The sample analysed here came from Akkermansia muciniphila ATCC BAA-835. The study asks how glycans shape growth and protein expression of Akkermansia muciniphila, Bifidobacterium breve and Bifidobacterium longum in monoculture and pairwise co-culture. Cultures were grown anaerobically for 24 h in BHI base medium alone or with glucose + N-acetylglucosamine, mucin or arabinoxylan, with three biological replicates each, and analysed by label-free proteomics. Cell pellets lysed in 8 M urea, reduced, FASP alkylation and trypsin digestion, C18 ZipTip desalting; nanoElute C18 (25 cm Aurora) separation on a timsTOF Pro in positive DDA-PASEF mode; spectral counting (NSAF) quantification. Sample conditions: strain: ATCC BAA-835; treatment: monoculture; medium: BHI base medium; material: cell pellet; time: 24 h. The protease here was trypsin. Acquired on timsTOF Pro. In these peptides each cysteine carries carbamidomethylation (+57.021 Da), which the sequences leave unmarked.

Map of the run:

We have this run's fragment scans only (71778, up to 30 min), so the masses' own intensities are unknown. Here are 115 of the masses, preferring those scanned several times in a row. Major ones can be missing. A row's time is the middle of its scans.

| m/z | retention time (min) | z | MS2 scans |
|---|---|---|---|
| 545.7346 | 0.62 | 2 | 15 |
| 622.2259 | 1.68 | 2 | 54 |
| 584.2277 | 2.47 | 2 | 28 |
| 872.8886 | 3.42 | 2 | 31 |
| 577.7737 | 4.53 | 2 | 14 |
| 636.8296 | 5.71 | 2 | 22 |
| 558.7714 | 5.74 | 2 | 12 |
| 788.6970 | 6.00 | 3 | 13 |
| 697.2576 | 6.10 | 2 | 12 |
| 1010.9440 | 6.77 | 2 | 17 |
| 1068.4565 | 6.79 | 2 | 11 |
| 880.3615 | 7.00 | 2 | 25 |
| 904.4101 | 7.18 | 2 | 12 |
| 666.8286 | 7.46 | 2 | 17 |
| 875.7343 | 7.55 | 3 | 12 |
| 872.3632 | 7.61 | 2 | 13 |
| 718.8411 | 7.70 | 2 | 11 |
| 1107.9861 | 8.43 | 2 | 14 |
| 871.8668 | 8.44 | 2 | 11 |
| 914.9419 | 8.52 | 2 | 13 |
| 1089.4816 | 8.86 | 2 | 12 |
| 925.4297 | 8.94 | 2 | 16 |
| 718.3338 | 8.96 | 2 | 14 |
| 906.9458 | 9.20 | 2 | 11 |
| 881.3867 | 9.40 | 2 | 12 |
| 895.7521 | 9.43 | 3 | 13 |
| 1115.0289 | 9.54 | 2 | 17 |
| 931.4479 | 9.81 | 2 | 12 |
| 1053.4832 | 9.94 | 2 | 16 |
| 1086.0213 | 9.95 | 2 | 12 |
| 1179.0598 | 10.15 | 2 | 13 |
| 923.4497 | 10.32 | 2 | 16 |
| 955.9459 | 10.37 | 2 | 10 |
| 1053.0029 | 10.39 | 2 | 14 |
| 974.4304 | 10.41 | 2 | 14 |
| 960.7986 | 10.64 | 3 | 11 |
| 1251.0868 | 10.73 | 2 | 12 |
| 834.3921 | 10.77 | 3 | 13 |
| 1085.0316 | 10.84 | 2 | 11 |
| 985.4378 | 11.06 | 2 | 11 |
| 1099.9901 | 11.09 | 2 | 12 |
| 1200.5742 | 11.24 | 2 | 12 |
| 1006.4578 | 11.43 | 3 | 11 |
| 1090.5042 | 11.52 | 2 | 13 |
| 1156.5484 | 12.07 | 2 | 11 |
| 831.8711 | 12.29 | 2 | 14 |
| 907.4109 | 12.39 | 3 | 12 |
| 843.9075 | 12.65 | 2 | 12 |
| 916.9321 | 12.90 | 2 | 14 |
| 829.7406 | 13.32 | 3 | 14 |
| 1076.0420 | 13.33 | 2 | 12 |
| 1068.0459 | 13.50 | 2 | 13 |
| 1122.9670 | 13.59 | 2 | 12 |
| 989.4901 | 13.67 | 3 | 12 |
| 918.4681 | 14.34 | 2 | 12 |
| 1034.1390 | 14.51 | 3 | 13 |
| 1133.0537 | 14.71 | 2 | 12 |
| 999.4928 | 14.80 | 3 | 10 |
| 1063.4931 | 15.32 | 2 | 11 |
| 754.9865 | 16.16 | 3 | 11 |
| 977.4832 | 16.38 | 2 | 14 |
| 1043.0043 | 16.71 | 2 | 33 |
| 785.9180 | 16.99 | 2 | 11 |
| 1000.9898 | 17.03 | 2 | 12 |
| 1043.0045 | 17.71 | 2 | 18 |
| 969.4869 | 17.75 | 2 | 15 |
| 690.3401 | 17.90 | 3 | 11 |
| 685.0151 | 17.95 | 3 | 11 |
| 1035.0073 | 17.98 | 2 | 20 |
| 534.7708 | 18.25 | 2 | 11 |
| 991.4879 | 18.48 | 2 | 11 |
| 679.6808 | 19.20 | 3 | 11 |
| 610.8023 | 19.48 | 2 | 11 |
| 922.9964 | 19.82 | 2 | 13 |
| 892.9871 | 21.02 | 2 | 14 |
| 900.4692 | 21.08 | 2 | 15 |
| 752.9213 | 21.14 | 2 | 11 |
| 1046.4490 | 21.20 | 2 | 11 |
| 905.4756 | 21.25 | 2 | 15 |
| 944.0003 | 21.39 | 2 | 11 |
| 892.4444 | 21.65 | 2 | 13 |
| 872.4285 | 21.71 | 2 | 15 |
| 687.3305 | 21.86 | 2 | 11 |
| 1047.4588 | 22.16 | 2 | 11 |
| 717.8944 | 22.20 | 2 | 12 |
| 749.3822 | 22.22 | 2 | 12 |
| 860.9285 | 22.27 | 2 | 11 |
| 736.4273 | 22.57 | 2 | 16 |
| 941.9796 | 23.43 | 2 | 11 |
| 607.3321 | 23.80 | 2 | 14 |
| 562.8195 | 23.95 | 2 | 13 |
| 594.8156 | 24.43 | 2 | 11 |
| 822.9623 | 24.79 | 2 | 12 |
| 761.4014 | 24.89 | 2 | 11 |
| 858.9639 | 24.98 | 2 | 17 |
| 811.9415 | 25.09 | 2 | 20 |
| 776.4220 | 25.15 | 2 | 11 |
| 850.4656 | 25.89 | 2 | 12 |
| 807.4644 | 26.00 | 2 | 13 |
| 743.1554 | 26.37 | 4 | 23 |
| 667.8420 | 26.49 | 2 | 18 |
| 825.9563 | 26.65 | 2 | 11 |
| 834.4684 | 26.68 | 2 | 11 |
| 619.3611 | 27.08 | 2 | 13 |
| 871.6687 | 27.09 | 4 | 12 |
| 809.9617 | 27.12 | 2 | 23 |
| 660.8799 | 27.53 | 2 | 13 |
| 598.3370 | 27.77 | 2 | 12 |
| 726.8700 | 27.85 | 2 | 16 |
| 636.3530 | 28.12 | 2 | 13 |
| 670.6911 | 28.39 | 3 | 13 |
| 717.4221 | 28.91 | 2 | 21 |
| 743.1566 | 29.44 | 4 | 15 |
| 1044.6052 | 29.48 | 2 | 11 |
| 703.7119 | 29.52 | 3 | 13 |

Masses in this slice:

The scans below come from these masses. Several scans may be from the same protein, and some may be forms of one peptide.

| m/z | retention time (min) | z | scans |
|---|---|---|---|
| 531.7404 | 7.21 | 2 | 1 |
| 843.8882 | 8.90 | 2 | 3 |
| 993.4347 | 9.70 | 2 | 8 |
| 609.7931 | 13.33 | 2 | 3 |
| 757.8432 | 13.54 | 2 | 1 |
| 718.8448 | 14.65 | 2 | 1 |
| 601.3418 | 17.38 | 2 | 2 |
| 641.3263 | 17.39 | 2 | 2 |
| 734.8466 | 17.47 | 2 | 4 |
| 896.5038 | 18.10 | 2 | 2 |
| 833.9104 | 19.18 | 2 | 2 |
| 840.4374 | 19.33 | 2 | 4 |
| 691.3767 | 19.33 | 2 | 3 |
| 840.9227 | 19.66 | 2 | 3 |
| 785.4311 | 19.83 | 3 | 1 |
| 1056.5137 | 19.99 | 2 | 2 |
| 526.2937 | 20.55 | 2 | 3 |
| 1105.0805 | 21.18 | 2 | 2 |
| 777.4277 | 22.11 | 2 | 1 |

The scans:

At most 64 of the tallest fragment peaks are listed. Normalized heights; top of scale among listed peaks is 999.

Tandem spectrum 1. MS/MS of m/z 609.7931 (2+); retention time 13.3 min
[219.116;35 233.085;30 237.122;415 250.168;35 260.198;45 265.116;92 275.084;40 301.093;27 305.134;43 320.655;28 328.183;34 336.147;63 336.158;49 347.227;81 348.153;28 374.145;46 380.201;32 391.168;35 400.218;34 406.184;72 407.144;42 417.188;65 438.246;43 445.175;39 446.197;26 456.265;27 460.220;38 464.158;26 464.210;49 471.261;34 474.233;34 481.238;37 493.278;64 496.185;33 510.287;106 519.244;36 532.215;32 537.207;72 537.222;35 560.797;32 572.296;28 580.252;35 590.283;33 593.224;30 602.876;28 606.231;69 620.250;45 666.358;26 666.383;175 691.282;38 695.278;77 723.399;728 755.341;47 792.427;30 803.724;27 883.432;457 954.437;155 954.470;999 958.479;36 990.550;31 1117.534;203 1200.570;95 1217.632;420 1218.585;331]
Putative peptide: TYACGGVYSLK
Match confidence: 99%
Lower-ranked matches: -
Identified fragments: 954.47 = y9; 723.40 = y7; 883.43 = y8; 237.12 = a2; 1218.59 = parent; 1117.53 = y10; 666.38 = y6; 510.29 = y4; 265.12 = b2; 347.23 = y3; 336.16 = b3; 260.20 = y2; 691.28 = b7-H2O; 496.19 = b4

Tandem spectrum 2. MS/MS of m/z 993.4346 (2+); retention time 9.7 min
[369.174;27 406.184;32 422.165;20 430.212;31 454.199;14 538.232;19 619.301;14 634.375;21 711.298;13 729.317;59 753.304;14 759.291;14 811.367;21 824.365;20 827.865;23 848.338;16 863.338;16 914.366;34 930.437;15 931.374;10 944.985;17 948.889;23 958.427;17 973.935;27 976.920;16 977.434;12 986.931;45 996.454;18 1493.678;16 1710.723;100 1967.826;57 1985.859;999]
Putative peptide: none found

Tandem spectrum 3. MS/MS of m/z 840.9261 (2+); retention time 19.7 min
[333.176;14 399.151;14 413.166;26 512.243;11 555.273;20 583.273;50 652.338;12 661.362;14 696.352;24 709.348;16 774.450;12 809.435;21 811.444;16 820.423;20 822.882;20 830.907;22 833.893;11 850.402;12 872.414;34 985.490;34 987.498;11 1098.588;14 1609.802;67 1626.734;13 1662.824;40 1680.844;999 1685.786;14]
Putative peptide: APEN(+0.98)GILLYGGYVADK
Match confidence: 95%
Lower-ranked matches: -
Identified fragments: 1680.84 = parent; 1609.80 = y15; 583.27 = b6; 872.41 = y8; 985.49 = y9; 413.17 = b4; 696.35 = b7; 809.44 = b8; 555.27 = a6; 709.35 = y7; 333.18 = y3; 1098.59 = y10; 652.34 = y6

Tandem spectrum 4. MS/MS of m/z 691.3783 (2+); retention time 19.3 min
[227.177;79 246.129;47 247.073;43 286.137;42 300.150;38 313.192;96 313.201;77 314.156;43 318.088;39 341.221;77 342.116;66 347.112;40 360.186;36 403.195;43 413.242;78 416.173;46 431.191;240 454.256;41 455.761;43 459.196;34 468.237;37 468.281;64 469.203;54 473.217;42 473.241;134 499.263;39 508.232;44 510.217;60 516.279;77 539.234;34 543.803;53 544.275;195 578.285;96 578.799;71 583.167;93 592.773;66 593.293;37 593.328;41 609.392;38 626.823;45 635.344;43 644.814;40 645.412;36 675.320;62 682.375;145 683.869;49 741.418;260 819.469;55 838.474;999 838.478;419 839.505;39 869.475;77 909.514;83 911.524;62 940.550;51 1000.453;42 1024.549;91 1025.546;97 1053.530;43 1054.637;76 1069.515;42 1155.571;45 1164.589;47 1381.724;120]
Putative peptide: LLMDAPPADVIAR
Match confidence: 90%
Lower-ranked matches: -
Identified fragments: 838.48 = y8; 741.42 = y7; 431.19 = int(LMDA); 544.28 = b5; 682.38 = parent-H2O^2; 473.24 = b4; 1025.55 = y10 M+1; 578.29 = y11^2; 1024.55 = y10; 909.51 = y9; 227.18 = b2; 1155.57 = y11; 286.14 = int(ADV); 593.33 = int(PPADVI)

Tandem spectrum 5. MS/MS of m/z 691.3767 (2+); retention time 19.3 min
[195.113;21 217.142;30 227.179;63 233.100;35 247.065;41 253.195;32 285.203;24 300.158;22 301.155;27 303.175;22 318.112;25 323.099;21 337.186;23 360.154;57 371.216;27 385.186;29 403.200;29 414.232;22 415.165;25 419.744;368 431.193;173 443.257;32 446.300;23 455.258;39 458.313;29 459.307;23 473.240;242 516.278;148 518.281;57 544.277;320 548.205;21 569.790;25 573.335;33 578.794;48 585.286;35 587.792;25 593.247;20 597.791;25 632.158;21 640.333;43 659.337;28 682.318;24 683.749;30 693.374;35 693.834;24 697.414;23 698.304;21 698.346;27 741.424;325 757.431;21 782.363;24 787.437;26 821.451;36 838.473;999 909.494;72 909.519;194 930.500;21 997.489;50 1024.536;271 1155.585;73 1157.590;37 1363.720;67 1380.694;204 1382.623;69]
The same precursor as scan 4 and at about the same time. Shared peaks include that scan's b2, b4, b5, y7, y8, y9, y10 and y11.
Putative peptide: LLMDAPPADVIAR
Match confidence: 99%
Lower-ranked matches: -
Identified fragments: 838.47 = y8; 419.74 = y8^2; 741.42 = y7; 544.28 = b5; 1024.54 = y10; 473.24 = b4; 909.52 = y9; 431.19 = int(LMDA); 1155.59 = y11; 227.18 = b2; 455.26 = y9^2; 821.45 = y8-NH3; 573.34 = y5; 458.31 = y4; 371.22 = y7^2; 569.79 = y11-NH3^2; 318.11 = int(MDA); 415.17 = int(MDAP); 337.19 = int(APPA); 195.11 = int(PP)

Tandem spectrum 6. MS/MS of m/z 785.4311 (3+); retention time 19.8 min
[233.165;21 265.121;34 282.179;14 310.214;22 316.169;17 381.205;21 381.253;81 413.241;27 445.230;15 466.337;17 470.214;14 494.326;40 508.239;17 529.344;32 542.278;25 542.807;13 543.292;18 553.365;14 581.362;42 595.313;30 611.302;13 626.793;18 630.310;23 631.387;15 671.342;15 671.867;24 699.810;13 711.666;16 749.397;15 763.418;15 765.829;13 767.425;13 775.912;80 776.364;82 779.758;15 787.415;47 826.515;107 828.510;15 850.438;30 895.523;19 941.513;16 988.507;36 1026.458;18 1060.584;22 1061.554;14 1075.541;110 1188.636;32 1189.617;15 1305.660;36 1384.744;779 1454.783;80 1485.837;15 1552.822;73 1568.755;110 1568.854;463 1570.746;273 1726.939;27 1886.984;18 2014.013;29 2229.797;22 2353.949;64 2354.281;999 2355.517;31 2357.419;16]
Putative peptide: none found

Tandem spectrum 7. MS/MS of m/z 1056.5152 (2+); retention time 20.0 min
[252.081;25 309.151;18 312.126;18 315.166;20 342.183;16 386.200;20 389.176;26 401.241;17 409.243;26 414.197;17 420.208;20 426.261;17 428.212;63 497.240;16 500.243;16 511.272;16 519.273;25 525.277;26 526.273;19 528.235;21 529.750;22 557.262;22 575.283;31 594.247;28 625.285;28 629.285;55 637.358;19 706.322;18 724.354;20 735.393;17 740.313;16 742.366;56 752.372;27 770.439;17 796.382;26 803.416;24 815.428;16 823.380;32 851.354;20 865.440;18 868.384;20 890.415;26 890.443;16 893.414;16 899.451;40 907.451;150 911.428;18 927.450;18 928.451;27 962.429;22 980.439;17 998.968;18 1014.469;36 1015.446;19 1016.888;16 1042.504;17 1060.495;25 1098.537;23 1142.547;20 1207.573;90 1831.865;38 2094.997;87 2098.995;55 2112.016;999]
Putative peptide: GIDQNTLANSGAAFDIDYVK
Match confidence: 90%
Lower-ranked matches: -
Identified fragments: 2112.02 = parent; 742.37 = b7; 629.29 = b6; 899.45 = y7; 1014.47 = b10; 752.37 = y6; 796.38 = b8-NH3; 409.24 = y3; 1098.54 = y10; 528.24 = b5; 386.20 = a4; 724.35 = b7-H2O; 1142.55 = b12; 637.36 = y5; 927.45 = b9; 414.20 = b4; 500.24 = a5

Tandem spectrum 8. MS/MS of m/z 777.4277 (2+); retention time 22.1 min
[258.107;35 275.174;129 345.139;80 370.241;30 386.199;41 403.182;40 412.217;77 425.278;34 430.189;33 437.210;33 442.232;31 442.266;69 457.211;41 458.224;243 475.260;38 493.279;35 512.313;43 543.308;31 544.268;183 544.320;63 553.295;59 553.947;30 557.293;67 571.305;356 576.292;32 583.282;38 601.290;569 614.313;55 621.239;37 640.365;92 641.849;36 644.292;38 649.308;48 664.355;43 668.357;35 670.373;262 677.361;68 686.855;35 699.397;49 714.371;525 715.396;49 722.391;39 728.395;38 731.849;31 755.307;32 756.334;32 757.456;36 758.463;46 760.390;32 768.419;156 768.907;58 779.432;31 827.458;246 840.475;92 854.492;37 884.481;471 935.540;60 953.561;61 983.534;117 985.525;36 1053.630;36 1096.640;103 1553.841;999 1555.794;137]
Putative peptide: LSAGEIVGLLGPDGAGK
Match confidence: 99%
Lower-ranked matches: -
Identified fragments: 1553.84 = parent; 601.29 = y7; 714.37 = y8; 884.48 = y10; 571.31 = b6; 670.37 = b7; 827.46 = y9; 458.22 = b5; 544.27 = y6; 768.42 = parent-H2O^2; 275.17 = y3; 983.53 = y11; 1096.64 = y12; 840.48 = b9; 345.14 = int(SAGE); 677.36 = y15^2; 953.56 = b10; 935.54 = b10-H2O; 553.30 = b6-H2O; 768.91 = parent-NH3^2; 583.28 = y7-H2O; 641.85 = y14^2; 258.11 = int(AGE); 668.36 = y15-H2O^2; 430.19 = y5-NH3; 543.31 = a6

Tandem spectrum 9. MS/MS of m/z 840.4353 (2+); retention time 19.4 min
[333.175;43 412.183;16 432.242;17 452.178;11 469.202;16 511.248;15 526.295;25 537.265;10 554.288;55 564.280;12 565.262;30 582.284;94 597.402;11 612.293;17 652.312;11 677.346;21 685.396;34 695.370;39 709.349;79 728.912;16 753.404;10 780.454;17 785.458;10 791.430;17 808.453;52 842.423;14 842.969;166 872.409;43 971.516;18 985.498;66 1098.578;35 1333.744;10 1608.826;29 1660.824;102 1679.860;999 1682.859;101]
Against scan 3, the neutral mass is about 0.98 Da lighter. The peaks in common include that scan's y3, y7, y8, y9 and y10. Moved by the same mass: that scan's b4 to 412.18, b6 to 582.28, b7 to 695.37, b8 to 808.45, y15 to 1608.83.
Putative peptide: APENGILLYGGYVADK
Match confidence: 99%
Lower-ranked matches: -
Identified fragments: 1679.86 = parent; 582.28 = b6; 709.35 = y7; 985.50 = y9; 554.29 = a6; 808.45 = b8; 333.18 = y3; 872.41 = y8; 695.37 = b7; 1098.58 = y10; 565.26 = b6-NH3; 1608.83 = y15; 971.52 = b9; 780.45 = a8; 791.43 = b8-NH3; 432.24 = y4; 469.20 = b5; 412.18 = b4; 511.25 = int(PENGI); 564.28 = b6-H2O; 452.18 = b5-NH3

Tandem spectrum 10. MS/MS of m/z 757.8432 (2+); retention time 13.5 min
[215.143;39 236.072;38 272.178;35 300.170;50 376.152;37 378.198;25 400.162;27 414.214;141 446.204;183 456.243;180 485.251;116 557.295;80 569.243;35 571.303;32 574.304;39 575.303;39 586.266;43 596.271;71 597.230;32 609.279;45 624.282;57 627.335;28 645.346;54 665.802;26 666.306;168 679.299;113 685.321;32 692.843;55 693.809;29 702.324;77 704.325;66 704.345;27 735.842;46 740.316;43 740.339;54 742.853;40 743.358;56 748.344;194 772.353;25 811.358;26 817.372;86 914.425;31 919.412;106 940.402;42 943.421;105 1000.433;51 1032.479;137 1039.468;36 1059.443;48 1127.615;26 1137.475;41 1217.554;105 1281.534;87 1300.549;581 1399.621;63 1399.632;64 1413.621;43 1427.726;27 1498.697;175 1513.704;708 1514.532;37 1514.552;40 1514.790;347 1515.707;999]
Putative peptide: no reliable match

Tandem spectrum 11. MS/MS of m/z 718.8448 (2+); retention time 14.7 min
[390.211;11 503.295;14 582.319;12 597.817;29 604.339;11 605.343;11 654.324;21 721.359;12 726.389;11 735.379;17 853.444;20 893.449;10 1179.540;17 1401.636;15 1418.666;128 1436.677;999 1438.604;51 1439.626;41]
Putative peptide: EKDGNSAMTLWGK
Match confidence: 90%
Lower-ranked matches: -
Identified fragments: 1436.68 = parent; 654.32 = y12^2; 735.38 = y6; 1179.54 = y11; 503.30 = y4; 604.34 = y5; 390.21 = y3; 893.45 = y8

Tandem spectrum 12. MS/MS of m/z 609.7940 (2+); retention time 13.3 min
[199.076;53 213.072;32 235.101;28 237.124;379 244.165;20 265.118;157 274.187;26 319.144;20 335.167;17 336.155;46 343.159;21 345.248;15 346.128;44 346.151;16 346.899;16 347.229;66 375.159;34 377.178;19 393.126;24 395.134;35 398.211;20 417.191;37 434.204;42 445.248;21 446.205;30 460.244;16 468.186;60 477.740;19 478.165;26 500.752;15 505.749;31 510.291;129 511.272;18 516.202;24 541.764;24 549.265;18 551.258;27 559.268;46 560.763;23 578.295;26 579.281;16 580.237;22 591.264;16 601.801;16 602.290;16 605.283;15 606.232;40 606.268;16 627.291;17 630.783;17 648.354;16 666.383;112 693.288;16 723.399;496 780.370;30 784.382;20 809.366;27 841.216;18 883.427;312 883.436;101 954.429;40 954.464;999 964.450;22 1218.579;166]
The same precursor as scan 1 and at about the same time. Recurring here: that scan's b2, b3, y3, y4, y6, y7, y8 and y9.
Putative peptide: TYACGGVYSLK
Match confidence: 99%
Lower-ranked matches: -
Identified fragments: 954.46 = y9; 723.40 = y7; 237.12 = a2; 1218.58 = parent; 265.12 = b2; 510.29 = y4; 666.38 = y6; 883.44 = y8; 347.23 = y3; 559.27 = y10^2; 336.16 = b3; 477.74 = y9^2

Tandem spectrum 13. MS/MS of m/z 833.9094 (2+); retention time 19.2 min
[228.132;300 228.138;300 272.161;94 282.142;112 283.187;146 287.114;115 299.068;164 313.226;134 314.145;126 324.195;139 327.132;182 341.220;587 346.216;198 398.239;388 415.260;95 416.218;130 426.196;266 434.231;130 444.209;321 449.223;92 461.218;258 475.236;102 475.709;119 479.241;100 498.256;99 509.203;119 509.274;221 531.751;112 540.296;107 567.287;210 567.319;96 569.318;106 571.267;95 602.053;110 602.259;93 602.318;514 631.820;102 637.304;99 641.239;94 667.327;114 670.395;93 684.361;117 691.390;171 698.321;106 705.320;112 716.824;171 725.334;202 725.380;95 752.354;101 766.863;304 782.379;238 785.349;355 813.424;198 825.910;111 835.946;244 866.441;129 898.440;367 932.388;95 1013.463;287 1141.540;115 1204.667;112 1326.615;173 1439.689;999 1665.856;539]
Putative peptide: unassigned

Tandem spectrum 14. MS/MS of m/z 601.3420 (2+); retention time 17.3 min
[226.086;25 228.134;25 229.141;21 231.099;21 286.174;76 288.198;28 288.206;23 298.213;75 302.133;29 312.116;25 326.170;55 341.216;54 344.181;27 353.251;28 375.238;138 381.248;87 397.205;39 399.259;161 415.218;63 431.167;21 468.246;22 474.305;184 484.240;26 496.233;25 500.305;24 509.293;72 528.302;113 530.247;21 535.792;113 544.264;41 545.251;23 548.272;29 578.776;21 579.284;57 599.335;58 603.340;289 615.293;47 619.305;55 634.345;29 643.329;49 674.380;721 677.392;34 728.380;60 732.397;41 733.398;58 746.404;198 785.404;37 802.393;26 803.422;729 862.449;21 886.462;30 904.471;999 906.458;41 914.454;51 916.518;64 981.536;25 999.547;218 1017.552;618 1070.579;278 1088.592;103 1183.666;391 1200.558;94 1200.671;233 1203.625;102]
Putative peptide: IALTEAEVSLR
Match confidence: 99%
Lower-ranked matches: -
Identified fragments: 904.47 = y8; 803.42 = y7; 674.38 = y6; 1017.55 = y9; 603.34 = y5; 1070.58 = y10-H2O; 999.55 = y9-H2O; 474.31 = y4; 399.26 = b4; 375.24 = y3; 528.30 = b5; 535.79 = y10-H2O^2; 1088.59 = y10; 381.25 = b4-H2O; 286.17 = int(ALT); 298.21 = b3; 415.22 = int(ALTE); 728.38 = b7; 599.34 = b6; 326.17 = int(LTE-H2O); 785.40 = y7-H2O; 886.46 = y8-H2O; 302.13 = int(TEA); 344.18 = int(LTE); 500.31 = a5; 288.21 = y2; 231.10 = int(TE)

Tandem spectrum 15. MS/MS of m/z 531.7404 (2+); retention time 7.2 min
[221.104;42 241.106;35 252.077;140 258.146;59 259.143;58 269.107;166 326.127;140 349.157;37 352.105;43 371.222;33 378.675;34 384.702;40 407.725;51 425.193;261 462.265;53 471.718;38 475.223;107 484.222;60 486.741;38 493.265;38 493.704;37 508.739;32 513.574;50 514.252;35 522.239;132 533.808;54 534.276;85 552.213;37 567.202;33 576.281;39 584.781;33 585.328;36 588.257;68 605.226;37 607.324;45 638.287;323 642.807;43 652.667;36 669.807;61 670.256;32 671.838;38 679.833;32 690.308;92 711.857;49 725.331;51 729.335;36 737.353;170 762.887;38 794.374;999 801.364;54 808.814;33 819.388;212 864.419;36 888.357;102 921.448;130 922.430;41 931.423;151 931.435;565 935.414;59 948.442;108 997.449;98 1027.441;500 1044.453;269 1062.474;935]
Putative peptide: MHGVYGQDR
Match confidence: 99%
Lower-ranked matches: -
Identified fragments: 794.37 = y7; 1062.47 = parent; 931.44 = y8; 638.29 = y5; 425.19 = b4; 737.35 = y6; 269.11 = b2; 326.13 = b3; 475.22 = y4; 888.36 = b8; 588.26 = b5; 241.11 = a2

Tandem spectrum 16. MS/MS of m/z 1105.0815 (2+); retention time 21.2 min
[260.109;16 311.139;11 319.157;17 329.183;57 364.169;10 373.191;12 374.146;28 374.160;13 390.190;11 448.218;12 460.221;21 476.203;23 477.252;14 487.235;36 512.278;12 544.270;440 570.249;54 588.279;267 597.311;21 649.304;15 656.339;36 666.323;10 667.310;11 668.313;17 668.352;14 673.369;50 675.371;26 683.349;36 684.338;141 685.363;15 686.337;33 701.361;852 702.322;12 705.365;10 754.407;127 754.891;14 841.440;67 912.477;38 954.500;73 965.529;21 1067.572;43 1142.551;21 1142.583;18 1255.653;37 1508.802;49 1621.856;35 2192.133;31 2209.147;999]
Putative peptide: ITNMQIPGVITEASPIPGADGK
Match confidence: 99%
Lower-ranked matches: -
Identified fragments: 2209.15 = parent; 701.36 = b6; 544.27 = y6; 588.28 = b5; 684.34 = b6-NH3; 754.41 = y8; 954.50 = b9; 841.44 = y9; 329.18 = b3; 673.37 = a6; 1508.80 = y16; 1067.57 = b10; 912.48 = y10; 1255.65 = y13; 487.24 = int(NMQI); 683.35 = b6-H2O; 1621.86 = y17; 374.15 = int(NMQ); 460.22 = b4; 1142.58 = y12; 319.16 = y3; 754.89 = y16^2; 373.19 = int(MQI)

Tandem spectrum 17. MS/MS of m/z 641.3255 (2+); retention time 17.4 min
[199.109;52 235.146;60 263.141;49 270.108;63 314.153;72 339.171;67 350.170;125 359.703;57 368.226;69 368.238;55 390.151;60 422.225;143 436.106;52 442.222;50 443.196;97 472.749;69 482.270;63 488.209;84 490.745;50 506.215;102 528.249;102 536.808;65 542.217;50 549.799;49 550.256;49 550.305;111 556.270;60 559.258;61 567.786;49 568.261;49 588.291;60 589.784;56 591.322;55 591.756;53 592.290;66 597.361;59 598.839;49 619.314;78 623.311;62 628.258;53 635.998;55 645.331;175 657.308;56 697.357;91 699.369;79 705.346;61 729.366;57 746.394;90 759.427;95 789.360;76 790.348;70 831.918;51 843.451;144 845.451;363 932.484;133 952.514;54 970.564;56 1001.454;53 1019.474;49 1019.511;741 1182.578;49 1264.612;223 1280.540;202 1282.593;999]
Putative peptide: VYSSSIYNHLV
Match confidence: 99%
Lower-ranked matches: -
Identified fragments: 1019.51 = y9; 845.45 = y7; 645.33 = y5; 932.48 = y8; 350.17 = b3; 506.22 = b5-H2O; 619.31 = b6-H2O; 368.23 = y3; 482.27 = y4; 235.15 = a2; 263.14 = b2; 1182.58 = y10

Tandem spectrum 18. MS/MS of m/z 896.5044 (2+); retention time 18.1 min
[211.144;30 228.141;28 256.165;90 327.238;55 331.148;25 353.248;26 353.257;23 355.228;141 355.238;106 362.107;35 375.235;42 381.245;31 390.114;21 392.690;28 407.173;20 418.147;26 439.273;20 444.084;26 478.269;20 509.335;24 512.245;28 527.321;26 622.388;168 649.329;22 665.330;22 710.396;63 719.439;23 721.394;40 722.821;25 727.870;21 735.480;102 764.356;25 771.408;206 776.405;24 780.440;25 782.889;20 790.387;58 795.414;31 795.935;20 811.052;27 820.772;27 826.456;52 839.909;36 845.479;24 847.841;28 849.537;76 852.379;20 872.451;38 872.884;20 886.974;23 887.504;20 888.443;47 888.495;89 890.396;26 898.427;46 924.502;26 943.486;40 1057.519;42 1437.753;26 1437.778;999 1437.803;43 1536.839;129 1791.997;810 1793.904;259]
Putative peptide: LAAVPGIINATPQGNTVR
Match confidence: 90%
Lower-ranked matches: -
Identified fragments: 1437.78 = y14; 1792.00 = parent; 771.41 = y7; 622.39 = b7; 1536.84 = y15; 355.24 = b4; 735.48 = b8; 256.17 = b3; 710.40 = y14-H2O^2; 327.24 = a4; 375.24 = y3; 1057.52 = y10; 943.49 = y9; 872.45 = y8; 795.94 = y16-NH3^2; 887.50 = parent-H2O^2

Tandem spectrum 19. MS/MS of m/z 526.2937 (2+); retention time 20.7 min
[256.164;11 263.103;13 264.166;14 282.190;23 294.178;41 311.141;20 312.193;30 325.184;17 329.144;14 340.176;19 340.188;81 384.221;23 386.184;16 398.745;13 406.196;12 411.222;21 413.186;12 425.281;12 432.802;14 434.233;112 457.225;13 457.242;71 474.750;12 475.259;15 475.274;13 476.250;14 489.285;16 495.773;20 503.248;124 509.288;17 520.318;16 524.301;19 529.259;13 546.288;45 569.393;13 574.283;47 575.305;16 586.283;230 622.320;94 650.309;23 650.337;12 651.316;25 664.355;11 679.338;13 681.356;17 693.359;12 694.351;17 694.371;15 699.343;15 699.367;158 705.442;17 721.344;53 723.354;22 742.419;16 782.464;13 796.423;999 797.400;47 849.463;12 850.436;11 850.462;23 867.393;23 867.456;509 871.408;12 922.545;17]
Putative peptide: ALAPLEYFK
Match confidence: 99%
Lower-ranked matches: -
Identified fragments: 796.42 = y6; 867.46 = y7; 586.28 = y4; 699.37 = y5; 503.25 = int(PLEY); 434.23 = y7^2; 457.24 = y3; 294.18 = y2; 411.22 = int(APLE); 681.36 = y5-H2O; 406.20 = int(LEY); 256.16 = b3; 850.44 = y7-NH3

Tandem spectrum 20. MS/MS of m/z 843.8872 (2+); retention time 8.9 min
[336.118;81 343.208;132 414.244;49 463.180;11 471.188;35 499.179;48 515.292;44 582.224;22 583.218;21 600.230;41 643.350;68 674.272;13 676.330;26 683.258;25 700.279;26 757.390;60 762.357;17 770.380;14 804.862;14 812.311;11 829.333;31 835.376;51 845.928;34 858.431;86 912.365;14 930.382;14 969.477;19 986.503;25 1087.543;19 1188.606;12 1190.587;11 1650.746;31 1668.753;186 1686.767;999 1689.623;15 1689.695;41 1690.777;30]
Putative peptide: YGDYTTQTNQTAPAR
Match confidence: 99%
Lower-ranked matches: -
Identified fragments: 1686.77 = parent; 343.21 = y3; 858.43 = y8; 336.12 = b3; 643.35 = y6; 757.39 = y7; 835.38 = parent-NH3^2; 414.24 = y4; 499.18 = b4; 515.29 = y5; 600.23 = b5; 471.19 = a4; 829.33 = b7; 676.33 = y12^2; 986.50 = y9; 683.26 = b6-H2O; 582.22 = b5-H2O; 969.48 = y9-NH3; 1087.54 = y10; 762.36 = y14^2; 912.37 = b8-H2O; 930.38 = b8; 1188.61 = y11; 812.31 = b7-NH3

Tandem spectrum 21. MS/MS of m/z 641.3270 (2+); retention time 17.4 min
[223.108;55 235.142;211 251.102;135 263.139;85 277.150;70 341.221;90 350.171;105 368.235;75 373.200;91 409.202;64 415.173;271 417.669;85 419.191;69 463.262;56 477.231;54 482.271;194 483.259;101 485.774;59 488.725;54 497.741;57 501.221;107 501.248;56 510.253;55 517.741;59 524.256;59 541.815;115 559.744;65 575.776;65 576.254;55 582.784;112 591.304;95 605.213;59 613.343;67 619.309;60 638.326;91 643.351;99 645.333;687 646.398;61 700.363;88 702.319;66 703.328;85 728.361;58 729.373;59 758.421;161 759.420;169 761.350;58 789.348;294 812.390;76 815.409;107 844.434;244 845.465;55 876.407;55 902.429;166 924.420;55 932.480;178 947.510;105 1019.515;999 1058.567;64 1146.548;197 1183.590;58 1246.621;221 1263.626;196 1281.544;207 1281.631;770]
Same precursor as scan 17 and at about the same time. Shared peaks include scan 17's b2, b3, y3, y4, y5, y7, y8 and y9.
Putative peptide: VYSSSIYNHLV
Match confidence: 99%
Lower-ranked matches: -
Identified fragments: 1019.52 = y9; 645.33 = y5; 415.17 = int(YNH); 235.14 = a2; 1146.55 = b10-H2O; 482.27 = y4; 932.48 = y8; 758.42 = y6; 582.78 = b10^2; 350.17 = b3; 263.14 = b2; 368.24 = y3; 419.19 = b4-H2O; 619.31 = b6-H2O; 517.74 = b9-NH3^2; 501.25 = y9-H2O^2; 510.25 = y9^2; 845.47 = y7

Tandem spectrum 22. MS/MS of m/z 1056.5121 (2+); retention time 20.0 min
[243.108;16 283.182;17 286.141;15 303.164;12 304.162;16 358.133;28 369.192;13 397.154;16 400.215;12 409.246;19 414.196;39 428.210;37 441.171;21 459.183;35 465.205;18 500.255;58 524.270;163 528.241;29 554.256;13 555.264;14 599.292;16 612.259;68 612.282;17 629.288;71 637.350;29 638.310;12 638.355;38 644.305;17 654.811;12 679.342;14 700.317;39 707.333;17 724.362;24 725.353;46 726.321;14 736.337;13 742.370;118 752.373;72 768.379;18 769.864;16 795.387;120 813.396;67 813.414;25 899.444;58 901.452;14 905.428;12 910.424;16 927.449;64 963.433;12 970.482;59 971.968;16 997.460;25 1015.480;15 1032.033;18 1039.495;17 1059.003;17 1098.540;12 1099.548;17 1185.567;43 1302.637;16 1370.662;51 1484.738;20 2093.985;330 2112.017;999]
Same precursor as scan 7 and at about the same time. The peaks in common include that scan's b6, b7, b9, y3, y5, y6, y7 and y10.
Putative peptide: GIDQNTLANSGAAFDIDYVK
Match confidence: 99%
Lower-ranked matches: -
Identified fragments: 2112.02 = parent; 524.27 = y4; 795.39 = b8-H2O; 742.37 = b7; 752.37 = y6; 629.29 = b6; 612.26 = b6-NH3; 927.45 = b9; 970.48 = y8; 899.44 = y7; 1370.66 = y13; 725.35 = b7-NH3; 1185.57 = y11; 414.20 = b4; 459.18 = int(DQNT); 528.24 = b5; 637.35 = y5; 358.13 = int(DQN); 997.46 = b10-NH3; 813.41 = b8; 724.36 = b7-H2O; 409.25 = y3; 910.42 = b9-NH3; 286.14 = b3; 400.22 = int(NTLA); 1098.54 = y10; 905.43 = y17-NH3^2

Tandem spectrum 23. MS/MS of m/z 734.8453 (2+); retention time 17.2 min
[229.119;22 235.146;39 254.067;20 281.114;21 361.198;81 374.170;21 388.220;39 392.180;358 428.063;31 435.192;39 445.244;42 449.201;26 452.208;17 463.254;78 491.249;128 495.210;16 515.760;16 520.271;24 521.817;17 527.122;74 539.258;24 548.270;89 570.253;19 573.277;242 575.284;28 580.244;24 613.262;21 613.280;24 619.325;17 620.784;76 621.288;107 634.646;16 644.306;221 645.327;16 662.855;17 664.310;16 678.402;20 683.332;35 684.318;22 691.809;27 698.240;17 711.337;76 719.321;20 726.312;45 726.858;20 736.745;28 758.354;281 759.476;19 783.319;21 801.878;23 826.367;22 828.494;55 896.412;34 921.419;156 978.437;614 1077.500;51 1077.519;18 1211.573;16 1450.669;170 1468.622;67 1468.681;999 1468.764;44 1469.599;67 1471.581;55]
Putative peptide: IDYVGYNAPDWR
Match confidence: 99%
Lower-ranked matches: -
Identified fragments: 1468.68 = parent; 978.44 = y8; 392.18 = b3; 758.35 = y6; 573.28 = y4; 644.31 = y5; 921.42 = y7; 491.25 = b4; 621.29 = y10^2 M+1; 548.27 = b5; 361.20 = y2; 463.25 = a4; 620.78 = y10^2; 711.34 = b6; 896.41 = b8; 539.26 = y9^2; 229.12 = b2; 374.17 = b3-H2O; 1077.52 = y9; 452.21 = y7-H2O^2

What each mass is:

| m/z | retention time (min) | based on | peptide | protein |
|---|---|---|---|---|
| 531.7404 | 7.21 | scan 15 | MHGVYGQDR | ABC transporter related (B2UKT2) |
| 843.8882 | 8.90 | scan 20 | YGDYTTQTNQTAPAR | Glycoside hydrolase family 16 (B2UPN9) |
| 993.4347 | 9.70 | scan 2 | unknown | - |
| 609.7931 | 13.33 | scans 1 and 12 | TYACGGVYSLK | Glycoside hydrolase family 16 (B2UPN9) |
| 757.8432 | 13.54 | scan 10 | unknown | - |
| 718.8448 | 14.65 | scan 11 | EKDGNSAMTLWGK | Glycoside hydrolase family 16 (B2UPN9) |
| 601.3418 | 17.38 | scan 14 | IALTEAEVSLR | HlyD family efflux transporter periplasmic adaptor subunit (B2UPZ6) |
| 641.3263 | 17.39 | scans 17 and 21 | VYSSSIYNHLV | Glycoside hydrolase family 16 (B2UPN9) |
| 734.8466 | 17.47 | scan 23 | IDYVGYNAPDWR | Glycoside hydrolase family 16 (B2UPN9) |
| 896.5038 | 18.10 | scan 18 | LAAVPGIINATPQGNTVR | ABC transporter related (B2UKT2) |
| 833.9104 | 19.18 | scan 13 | unknown | - |
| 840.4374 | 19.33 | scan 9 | APENGILLYGGYVADK | HlyD family efflux transporter periplasmic adaptor subunit (B2UPZ6) |
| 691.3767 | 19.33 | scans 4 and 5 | LLMDAPPADVIAR | ABC transporter related (B2UKT2) |
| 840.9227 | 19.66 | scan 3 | APEN(+0.98)GILLYGGYVADK | HlyD family efflux transporter periplasmic adaptor subunit (B2UPZ6) |
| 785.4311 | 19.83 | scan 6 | unknown | - |
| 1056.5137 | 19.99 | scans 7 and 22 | GIDQNTLANSGAAFDIDYVK | Glycoside hydrolase family 16 (B2UPN9) |
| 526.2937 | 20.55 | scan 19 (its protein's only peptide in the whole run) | ALAPLEYFK | Phage major capsid protein (B2UKN9) (rests on one peptide) |
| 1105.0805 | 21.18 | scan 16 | ITNMQIPGVITEASPIPGADGK | HlyD family efflux transporter periplasmic adaptor subunit (B2UPZ6) |
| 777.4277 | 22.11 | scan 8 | LSAGEIVGLLGPDGAGK | ABC transporter related (B2UKT2) |

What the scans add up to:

- Scans 1, 7, 11, 12, 17, 20, 21, 22 and 23: 6 peptides of Glycoside hydrolase family 16 (Amuc_2108, B2UPN9). These scans cover residues 54-65, 79-117 and 266-296 of its 319 residues.
- Scans 3, 9, 14 and 16: 3 peptides of HlyD family efflux transporter periplasmic adaptor subunit (Amuc_0694, B2UPZ6). These scans cover residues 243-253, 273-288 and 343-364 of its 394 residues.
- Scans 4, 5, 8, 15 and 18: 4 peptides of ABC transporter related (Amuc_1381, B2UKT2). These scans cover residues 36-52, 113-121, 222-234 and 257-274 of its 587 residues.